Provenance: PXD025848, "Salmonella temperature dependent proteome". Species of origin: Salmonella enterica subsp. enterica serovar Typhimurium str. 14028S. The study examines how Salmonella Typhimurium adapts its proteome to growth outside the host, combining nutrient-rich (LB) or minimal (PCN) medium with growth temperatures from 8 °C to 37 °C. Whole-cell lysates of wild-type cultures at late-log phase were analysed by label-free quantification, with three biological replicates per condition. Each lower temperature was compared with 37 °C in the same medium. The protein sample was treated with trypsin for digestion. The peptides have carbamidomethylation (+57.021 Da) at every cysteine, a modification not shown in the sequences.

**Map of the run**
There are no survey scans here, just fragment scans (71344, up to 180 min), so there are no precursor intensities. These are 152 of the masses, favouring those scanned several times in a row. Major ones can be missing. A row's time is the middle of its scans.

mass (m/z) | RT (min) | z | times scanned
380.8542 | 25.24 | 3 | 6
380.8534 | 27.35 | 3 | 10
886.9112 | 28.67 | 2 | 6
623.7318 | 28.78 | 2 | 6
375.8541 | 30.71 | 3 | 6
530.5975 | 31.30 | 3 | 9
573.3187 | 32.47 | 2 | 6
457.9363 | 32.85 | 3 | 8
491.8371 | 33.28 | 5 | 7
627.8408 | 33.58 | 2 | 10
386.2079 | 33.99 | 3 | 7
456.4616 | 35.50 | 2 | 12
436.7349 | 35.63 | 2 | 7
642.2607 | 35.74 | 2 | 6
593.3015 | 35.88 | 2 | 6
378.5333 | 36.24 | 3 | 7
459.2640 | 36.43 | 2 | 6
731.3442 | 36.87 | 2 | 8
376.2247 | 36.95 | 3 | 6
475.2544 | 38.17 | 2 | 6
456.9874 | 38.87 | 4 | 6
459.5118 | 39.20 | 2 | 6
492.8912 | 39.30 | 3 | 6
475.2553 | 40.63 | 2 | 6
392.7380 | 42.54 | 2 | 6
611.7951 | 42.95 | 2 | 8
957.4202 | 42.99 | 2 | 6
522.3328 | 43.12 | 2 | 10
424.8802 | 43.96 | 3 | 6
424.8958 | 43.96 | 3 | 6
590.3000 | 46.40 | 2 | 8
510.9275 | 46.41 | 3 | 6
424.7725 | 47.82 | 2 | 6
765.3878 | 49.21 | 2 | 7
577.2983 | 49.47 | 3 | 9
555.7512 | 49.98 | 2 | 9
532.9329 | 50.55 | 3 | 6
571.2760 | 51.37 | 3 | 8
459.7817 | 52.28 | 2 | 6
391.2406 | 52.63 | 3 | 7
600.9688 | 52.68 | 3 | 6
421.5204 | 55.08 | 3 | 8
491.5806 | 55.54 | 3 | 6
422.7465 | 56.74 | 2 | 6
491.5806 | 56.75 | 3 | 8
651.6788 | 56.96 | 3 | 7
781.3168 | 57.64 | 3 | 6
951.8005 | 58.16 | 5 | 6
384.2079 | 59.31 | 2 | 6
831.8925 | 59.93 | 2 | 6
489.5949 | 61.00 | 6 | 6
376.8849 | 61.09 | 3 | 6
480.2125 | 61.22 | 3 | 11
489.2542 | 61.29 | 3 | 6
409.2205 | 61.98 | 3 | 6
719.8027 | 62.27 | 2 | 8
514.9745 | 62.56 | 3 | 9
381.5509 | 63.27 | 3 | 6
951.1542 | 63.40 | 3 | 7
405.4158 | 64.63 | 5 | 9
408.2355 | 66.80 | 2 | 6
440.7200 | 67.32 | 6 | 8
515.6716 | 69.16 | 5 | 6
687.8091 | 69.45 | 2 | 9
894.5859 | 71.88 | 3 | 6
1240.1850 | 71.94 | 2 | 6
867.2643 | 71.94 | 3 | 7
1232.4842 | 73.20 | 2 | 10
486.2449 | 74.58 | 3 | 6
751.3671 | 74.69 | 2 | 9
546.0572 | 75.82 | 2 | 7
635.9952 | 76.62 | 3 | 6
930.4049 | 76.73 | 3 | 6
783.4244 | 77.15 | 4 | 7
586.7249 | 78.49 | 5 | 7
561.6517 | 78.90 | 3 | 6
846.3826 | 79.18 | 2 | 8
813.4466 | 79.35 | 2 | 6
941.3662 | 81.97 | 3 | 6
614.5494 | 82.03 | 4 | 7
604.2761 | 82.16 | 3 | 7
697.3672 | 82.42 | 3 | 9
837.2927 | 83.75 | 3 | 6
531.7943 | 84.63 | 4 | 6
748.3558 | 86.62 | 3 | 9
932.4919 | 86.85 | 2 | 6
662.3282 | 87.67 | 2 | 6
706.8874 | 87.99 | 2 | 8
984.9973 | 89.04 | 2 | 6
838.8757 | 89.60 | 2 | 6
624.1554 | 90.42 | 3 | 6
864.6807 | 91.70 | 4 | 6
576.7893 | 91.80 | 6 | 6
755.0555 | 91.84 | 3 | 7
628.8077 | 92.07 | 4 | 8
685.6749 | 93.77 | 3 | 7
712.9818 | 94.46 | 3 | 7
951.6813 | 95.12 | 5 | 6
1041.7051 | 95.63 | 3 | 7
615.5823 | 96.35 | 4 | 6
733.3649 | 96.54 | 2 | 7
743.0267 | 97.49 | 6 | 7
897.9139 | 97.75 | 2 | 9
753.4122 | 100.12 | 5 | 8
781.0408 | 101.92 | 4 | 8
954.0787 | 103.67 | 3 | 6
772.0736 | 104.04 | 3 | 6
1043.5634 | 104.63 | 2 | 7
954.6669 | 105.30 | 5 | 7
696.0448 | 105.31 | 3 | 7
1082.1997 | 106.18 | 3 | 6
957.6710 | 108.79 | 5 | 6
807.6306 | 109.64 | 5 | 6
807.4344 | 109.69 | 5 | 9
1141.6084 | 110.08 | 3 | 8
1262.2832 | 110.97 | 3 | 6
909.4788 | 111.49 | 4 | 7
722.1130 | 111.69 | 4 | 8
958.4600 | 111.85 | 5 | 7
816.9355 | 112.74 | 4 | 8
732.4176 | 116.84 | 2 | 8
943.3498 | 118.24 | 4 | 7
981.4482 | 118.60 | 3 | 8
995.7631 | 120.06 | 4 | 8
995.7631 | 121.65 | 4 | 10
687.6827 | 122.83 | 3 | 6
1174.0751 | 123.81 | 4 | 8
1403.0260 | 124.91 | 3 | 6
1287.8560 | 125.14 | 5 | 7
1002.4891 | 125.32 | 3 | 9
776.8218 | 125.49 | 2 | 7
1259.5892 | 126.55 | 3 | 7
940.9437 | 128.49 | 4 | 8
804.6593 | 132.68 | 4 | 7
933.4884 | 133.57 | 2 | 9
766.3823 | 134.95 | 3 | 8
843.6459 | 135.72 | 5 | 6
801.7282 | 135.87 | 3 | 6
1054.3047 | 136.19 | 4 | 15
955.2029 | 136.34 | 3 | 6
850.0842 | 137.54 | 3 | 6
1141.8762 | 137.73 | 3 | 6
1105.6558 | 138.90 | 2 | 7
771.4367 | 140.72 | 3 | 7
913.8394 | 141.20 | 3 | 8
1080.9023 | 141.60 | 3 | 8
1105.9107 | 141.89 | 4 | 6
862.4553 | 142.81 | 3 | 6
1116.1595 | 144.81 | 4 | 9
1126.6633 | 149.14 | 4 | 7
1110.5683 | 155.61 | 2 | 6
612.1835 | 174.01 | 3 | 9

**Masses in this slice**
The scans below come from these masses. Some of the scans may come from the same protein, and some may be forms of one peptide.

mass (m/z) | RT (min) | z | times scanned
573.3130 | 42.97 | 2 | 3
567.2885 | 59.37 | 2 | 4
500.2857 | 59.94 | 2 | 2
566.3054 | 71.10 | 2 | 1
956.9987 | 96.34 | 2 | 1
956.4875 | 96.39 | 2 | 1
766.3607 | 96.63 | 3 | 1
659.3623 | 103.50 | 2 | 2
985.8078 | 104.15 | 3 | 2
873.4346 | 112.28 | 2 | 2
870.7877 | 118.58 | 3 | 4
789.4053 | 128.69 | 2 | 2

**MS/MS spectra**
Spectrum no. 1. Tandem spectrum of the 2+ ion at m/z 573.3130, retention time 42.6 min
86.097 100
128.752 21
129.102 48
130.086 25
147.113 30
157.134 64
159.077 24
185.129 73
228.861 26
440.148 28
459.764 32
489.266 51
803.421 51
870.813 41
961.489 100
Interpreted peaks:
y1 +K	147.113
y4 +ENV	489.266
y7 +TNV	803.421
y9 +SA	961.489
b2 +LA	185.129
y1-H2O	129.102
y1-NH3	130.086
a2	157.134
int. AS	159.077
imm. L/I	86.097
Best match: LASATNVENVK
Match confidence: probable

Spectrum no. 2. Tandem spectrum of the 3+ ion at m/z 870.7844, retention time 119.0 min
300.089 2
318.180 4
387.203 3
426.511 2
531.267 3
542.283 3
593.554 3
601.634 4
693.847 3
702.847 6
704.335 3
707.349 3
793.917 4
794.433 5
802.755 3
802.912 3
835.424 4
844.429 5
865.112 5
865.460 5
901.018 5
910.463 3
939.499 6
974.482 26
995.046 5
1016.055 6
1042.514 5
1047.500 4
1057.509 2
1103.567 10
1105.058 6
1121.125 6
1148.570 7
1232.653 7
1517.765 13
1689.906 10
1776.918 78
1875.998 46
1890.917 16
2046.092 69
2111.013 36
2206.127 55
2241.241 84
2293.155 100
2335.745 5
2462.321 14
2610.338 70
Interpreted peaks:
y14	1689.906
y15 +S	1776.918
y16 +V	1875.998
y17++ +L	995.046
y18 +G	2046.092
y19 +C	2206.127
y19++	1103.567
y20 +S	2293.155
y21+++ +L	802.755
b3 +FGL	318.180
b4-H2O	387.203
precursor-NH3+++	865.112
precursor	2610.338
Best match: FGLSCGLVSTDRAQFEQLLLEAR
Match confidence: probable

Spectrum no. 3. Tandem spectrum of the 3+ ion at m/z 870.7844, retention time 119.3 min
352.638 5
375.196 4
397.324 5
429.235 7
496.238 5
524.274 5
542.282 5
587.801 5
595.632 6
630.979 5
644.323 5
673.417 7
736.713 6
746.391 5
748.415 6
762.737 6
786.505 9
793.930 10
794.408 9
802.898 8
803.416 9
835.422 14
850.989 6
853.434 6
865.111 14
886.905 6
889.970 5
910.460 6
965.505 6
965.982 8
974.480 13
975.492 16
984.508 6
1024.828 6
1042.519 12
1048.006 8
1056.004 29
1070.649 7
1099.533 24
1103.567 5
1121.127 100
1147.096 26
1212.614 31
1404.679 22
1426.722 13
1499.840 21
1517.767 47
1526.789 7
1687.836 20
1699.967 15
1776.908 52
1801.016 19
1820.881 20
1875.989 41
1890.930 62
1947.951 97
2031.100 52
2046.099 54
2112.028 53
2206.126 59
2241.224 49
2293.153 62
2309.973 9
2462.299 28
The same precursor as scan 2 and at about the same time. Shared peaks include scan 2's y15, y16, y18, y19, y19++ and y20.
Interpreted peaks:
y3 +EAR	375.196
y15	1776.908
y16 +V	1875.989
y18 +GL	2046.099
y19 +C	2206.126
y19++	1103.567
y20 +S	2293.153
y20++	1147.096
precursor-NH3+++	865.111
Best match: FGLSCGLVSTDRAQFEQLLLEAR
Match confidence: probable

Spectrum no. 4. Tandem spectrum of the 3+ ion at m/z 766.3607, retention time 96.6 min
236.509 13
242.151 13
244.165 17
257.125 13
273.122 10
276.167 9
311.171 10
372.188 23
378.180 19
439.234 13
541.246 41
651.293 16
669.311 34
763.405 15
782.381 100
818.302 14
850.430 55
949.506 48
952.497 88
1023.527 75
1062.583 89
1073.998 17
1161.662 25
Interpreted peaks:
y3 +CAK	378.180
y4 +Y	541.246
y5 +Q	669.311
y6 +L	782.381
y8 +GI	952.497
y9 +A	1023.527
b3 +GAQ	257.125
b5-H2O	439.234
int. LQ	242.151
Best match: GAQSLSADNMNNAAGILQYCAK
Match confidence: probable
Another precursor seems to contribute: VNSAVLVSGDVMTLK (2+), giving b4 372.188, y7 763.405, y8 850.430, y9 949.506, y10 1062.583, y11 1161.662

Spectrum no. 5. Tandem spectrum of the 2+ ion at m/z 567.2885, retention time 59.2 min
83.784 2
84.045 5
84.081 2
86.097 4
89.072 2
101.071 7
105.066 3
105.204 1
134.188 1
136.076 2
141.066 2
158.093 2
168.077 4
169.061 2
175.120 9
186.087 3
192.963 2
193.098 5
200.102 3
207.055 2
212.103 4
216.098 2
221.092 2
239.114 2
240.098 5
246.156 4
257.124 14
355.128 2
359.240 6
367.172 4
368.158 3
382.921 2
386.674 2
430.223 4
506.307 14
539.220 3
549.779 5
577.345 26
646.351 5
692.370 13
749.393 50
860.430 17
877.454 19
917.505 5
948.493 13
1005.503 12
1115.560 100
Interpreted peaks:
y1 +R	175.120
y2 +A	246.156
y3 +L	359.240
y4 +F	506.307
y5 +A	577.345
y6 +D	692.370
y7 +G	749.393
y8 +Q	877.454
y9 +A	948.493
y10 +G	1005.503
b2 +QG	186.087
b3 +A	257.124
y8-NH3	860.430
y8-H2O++	430.223
b2-H2O	168.077
b2-NH3	169.061
b3-H2O	239.114
b3-NH3	240.098
b4-H2O	367.172
b4-NH3	368.158
b6-H2O	539.220
a1	101.071
a2	158.093
int. AQ	200.102
imm. Q-NH3	84.045
imm. L/I	86.097
Best match: QGAQGDAFLAR
Match confidence: secure

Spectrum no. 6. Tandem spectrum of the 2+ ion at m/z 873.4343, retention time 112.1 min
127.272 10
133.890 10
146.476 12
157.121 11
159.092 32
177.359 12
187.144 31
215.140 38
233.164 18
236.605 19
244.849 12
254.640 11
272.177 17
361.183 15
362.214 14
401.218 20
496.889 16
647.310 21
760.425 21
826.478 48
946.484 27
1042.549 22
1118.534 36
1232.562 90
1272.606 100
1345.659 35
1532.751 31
Interpreted peaks:
y3 +GER	361.183
y6 +TGQ	647.310
y8 +WI	946.484
y10 +GD	1118.534
y11 +N	1232.562
y12 +I	1345.659
b2 +TL	215.140
b3 +W	401.218
a2	187.144
imm. W	159.092
Best match: TLWINGDWITGQGER
Match confidence: secure

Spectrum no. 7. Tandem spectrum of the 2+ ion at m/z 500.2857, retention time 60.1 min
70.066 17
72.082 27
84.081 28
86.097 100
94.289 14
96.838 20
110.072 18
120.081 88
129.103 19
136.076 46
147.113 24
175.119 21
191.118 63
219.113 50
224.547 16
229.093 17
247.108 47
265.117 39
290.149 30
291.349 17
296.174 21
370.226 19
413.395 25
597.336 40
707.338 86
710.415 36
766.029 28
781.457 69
Interpreted peaks:
y1 +K	147.113
y5	597.336
y6 +L	710.415
y7 +A	781.457
b2 +FA	219.113
b3 +A	290.149
y1-H2O	129.103
a2	191.118
imm. K-NH3	84.081
imm. L/I	86.097
imm. H	110.072
imm. F	120.081
Best match: FAALLEAHK
Match confidence: probable

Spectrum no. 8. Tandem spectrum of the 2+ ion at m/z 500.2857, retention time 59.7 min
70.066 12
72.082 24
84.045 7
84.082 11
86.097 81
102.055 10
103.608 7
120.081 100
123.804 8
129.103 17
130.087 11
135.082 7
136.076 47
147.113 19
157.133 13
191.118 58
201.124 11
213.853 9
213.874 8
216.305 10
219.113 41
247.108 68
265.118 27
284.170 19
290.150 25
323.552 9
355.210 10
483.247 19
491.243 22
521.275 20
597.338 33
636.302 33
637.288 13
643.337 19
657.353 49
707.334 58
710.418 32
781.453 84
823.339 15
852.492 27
Same precursor as scan 7 and at about the same time. The peaks in common include scan 7's b2, b3, y1, y5, y6 and y7.
Interpreted peaks:
y1 +K	147.113
y2 +H	284.170
y3 +A	355.210
y5 +LE	597.338
y6 +L	710.418
y7 +A	781.453
y8 +A	852.492
b2 +FA	219.113
b3 +A	290.150
y1-H2O	129.103
y1-NH3	130.087
a2	191.118
imm. E-H2O	84.045
imm. K-NH3	84.082
imm. L/I	86.097
imm. E	102.055
imm. F	120.081
Best match: FAALLEAHK
Match confidence: secure

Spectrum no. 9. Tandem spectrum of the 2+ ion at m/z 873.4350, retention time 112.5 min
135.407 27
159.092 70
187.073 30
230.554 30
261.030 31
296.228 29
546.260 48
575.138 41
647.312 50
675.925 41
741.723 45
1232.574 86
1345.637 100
The same precursor as scan 6 and at about the same time. The peaks in common include that scan's y6, y11 and y12.
Interpreted peaks:
y5	546.260
y6 +T	647.312
y11	1232.574
y12 +I	1345.637
int. GE	187.073
imm. W	159.092
Best match: TLWINGDWITGQGER
Match confidence: probable

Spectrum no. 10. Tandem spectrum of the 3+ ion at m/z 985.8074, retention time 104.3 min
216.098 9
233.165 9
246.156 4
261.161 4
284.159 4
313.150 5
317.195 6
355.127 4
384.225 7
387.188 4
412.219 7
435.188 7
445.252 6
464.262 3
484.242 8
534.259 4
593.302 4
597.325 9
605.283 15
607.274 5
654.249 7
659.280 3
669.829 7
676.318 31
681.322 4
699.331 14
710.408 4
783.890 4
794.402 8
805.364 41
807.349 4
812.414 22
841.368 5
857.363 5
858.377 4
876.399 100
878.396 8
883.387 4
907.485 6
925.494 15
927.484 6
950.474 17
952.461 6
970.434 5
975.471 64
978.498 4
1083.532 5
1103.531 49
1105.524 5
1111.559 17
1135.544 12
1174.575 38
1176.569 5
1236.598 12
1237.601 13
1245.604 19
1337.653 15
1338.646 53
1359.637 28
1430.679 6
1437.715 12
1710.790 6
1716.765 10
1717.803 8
Interpreted peaks:
y2 +AR	246.156
y3 +A	317.195
y4 +Q	445.252
y5 +C	605.283
y6 +A	676.318
y7 +E	805.364
y8 +A	876.399
y9 +V	975.471
y10 +Q	1103.531
y11 +A	1174.575
y12 +A	1245.604
y13 +N	1359.637
y14 +A	1430.679
y17 +GND	1716.765
b2 +TN	216.098
b3 +P	313.150
b4 +V	412.219
b7 +SAE	699.331
b8 +I	812.414
b9 +L	925.494
b16	1710.790
y8-H2O	858.377
b7-H2O	681.322
b8-H2O	794.402
b9-H2O	907.485
a4	384.225
int. PVS	284.159
int. VSAE	387.188
int. PVSAE	484.242
int. PVSAEI	597.325
Best match: TNPVSAEILWQGNDANAAQVAEACQAAR
Match confidence: uncertain
Not ruled out: TNPVSAEIIWQGNDANAAQVAEACQAAR, uncertain

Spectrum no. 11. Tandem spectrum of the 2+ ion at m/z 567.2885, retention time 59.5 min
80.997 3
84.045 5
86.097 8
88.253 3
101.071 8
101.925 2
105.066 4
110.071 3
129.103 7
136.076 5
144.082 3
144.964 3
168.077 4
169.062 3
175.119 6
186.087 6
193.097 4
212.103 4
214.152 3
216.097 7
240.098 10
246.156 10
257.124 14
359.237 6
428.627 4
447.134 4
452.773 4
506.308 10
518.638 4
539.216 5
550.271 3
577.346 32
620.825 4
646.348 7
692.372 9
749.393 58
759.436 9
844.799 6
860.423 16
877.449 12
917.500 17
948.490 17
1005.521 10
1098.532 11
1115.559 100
The same precursor as scan 5 and at about the same time. Shared peaks include that scan's y2, y3, y4, y5, y6, y7, y8 and y9.
Interpreted peaks:
y1 +R	175.119
y2 +A	246.156
y3 +L	359.237
y4 +F	506.308
y5 +A	577.346
y6 +D	692.372
y7 +G	749.393
y8 +Q	877.449
y9 +A	948.490
b2 +QG	186.087
b3 +A	257.124
y8-NH3	860.423
b2-H2O	168.077
b2-NH3	169.062
b3-NH3	240.098
b6-H2O	539.216
a1	101.071
imm. Q-NH3	84.045
imm. L/I	86.097
Best match: QGAQGDAFLAR
Match confidence: secure

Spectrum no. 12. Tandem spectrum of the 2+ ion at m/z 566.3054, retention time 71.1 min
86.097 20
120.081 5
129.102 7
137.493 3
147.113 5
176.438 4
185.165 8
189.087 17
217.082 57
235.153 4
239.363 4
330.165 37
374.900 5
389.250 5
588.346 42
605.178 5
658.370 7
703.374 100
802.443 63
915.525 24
Interpreted peaks:
y3 +TLR	389.250
y6 +GAA	588.346
y7 +D	703.374
y8 +V	802.443
y9 +L	915.525
b2 +SE	217.082
b3 +L	330.165
a2	189.087
imm. L/I	86.097
Best match: SELVDGAATLR
Match confidence: secure

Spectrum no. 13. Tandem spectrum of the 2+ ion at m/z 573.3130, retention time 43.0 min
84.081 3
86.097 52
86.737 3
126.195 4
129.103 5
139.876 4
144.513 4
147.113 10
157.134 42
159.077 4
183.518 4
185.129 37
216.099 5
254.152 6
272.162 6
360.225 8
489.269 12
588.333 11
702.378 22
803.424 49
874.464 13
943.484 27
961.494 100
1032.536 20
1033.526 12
The same precursor as scan 1 and at about the same time. Recurring here: scan 1's b2, y1, y4, y7 and y9.
Interpreted peaks:
y1 +K	147.113
y3 +NV	360.225
y4 +E	489.269
y5 +V	588.333
y6 +N	702.378
y7 +T	803.424
y8 +A	874.464
y9 +S	961.494
y10 +A	1032.536
b2 +LA	185.129
b3 +S	272.162
y1-H2O	129.103
y9-H2O	943.484
b3-H2O	254.152
a2	157.134
int. AS	159.077
int. TN	216.099
imm. K-NH3	84.081
imm. L/I	86.097
Best match: LASATNVENVK
Match confidence: secure

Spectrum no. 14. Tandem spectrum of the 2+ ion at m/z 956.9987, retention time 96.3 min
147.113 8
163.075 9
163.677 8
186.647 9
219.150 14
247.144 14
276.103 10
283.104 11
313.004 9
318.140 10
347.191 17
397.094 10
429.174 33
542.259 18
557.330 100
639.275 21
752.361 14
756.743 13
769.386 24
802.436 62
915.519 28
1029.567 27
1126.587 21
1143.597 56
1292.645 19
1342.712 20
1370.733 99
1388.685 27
Interpreted peaks:
y1 +K	147.113
y3 +AE	347.191
y5 +PL	557.330
y8 +GST	802.436
y9 +I	915.519
y10 +N	1029.567
y11 +N	1143.597
y13 +NL	1370.733
b4	429.174
b5 +L	542.259
b7 +NL	769.386
y11-NH3	1126.587
b3-H2O	283.104
b6-NH3	639.275
b7-NH3	752.361
Best match: DGQQLNLNNIGSTPLAEK isolated at M+1
Match confidence: secure

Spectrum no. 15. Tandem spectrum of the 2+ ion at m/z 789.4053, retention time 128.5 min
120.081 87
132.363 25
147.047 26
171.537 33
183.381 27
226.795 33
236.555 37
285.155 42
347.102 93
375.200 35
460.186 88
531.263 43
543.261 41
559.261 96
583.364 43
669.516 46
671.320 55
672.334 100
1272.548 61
Interpreted peaks:
b3 +ACD	347.102
b4 +L	460.186
b5 +V	559.261
b6 +L	672.334
a5	531.263
int. GLN	285.155
int. LNF	375.200
imm. F	120.081
Best match: ACDLVLQQGLNFLS
Match confidence: probable

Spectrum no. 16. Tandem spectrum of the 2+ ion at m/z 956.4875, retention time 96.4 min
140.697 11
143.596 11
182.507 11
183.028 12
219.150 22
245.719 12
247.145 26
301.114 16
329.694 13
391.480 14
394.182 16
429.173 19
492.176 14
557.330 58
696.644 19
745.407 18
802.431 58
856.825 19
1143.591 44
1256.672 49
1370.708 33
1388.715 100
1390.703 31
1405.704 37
Interpreted peaks:
y5	557.330
y7 +ST	745.407
y8 +G	802.431
y11 +NNI	1143.591
y12 +L	1256.672
y13 +N	1370.708
b3 +DGQ	301.114
b4 +Q	429.173
Best match: DGQQLNLNNIGSTPLAEK
Match confidence: probable

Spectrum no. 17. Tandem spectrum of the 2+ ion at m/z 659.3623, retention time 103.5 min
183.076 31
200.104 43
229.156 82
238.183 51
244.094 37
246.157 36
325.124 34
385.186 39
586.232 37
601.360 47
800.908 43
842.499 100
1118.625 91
Interpreted peaks:
y2 +AR	246.157
y5 +LLE	601.360
y7 +QL	842.499
y9 +FE	1118.625
b2 +AQ	200.104
b2-NH3	183.076
Best match: AQFEQLLLEAR
Match confidence: probable

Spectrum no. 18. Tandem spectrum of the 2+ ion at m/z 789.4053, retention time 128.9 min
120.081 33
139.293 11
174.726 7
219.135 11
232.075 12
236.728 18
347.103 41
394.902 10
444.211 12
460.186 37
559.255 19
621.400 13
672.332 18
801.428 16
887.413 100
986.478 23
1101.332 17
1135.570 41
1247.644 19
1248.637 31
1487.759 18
Same precursor as scan 15 and at about the same time. Shared peaks include that scan's b3, b4 and b5.
Interpreted peaks:
y2 +LS	219.135
b2 +AC	232.075
b3 +D	347.103
b4 +L	460.186
b5 +V	559.255
imm. F	120.081
Best match: ACDLVLQQGLNFLS
Match confidence: probable

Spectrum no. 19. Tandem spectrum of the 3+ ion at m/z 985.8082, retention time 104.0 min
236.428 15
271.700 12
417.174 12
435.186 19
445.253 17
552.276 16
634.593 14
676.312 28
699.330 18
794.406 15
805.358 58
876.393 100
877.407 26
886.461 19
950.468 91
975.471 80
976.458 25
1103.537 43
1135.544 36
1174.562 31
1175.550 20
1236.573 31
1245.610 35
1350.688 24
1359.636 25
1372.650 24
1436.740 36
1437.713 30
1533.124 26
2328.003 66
Interpreted peaks:
y4	445.253
y6 +AC	676.312
y7 +E	805.358
y8 +A	876.393
y9 +V	975.471
y10 +Q	1103.537
y10++	552.276
y11 +A	1174.562
y12 +A	1245.610
y13 +N	1359.636
b7	699.330
b8-H2O	794.406
Best match: TNPVSAEILWQGNDANAAQVAEACQAAR
Match confidence: uncertain
Not ruled out: TNPVSAEIIWQGNDANAAQVAEACQAAR, uncertain

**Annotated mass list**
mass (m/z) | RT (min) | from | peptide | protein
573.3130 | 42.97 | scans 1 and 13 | LASATNVENVK | yjjA
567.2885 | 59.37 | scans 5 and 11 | QGAQGDAFLAR | astD
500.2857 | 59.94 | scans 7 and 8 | FAALLEAHK | astD
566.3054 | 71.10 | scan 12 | SELVDGAATLR | astD
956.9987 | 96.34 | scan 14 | DGQQLNLNNIGSTPLAEK isolated at M+1 | yjjA
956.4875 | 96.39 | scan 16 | DGQQLNLNNIGSTPLAEK | yjjA
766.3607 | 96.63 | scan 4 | GAQSLSADNMNNAAGILQYCAK | yjjA
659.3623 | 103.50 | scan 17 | AQFEQLLLEAR | astD
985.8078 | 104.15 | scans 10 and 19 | TNPVSAEILWQGNDANAAQVAEACQAAR (I or L uncertain) | astD
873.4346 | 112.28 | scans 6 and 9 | TLWINGDWITGQGER | astD
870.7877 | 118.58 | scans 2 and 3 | FGLSCGLVSTDRAQFEQLLLEAR | astD
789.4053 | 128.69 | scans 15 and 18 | ACDLVLQQGLNFLS | yjjA

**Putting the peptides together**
- Scans 1, 4, 13, 14, 15, 16 and 18: 4 peptides of DUF2501 domain-containing protein (yjjA, A0A0F6BB85). These scans cover residues 52-73, 76-86, 118-135 and 140-153 of its 153 residues.
- Scans 2, 3, 5, 6, 7, 8, 9, 10, 11, 12, 17 and 19: 7 peptides of N-succinylglutamate 5-semialdehyde dehydrogenase (astD, Q8ZPV0). These scans cover residues 2-16, 20-47, 68-76, 121-131, 287-297 and 401-423 of its 492 residues.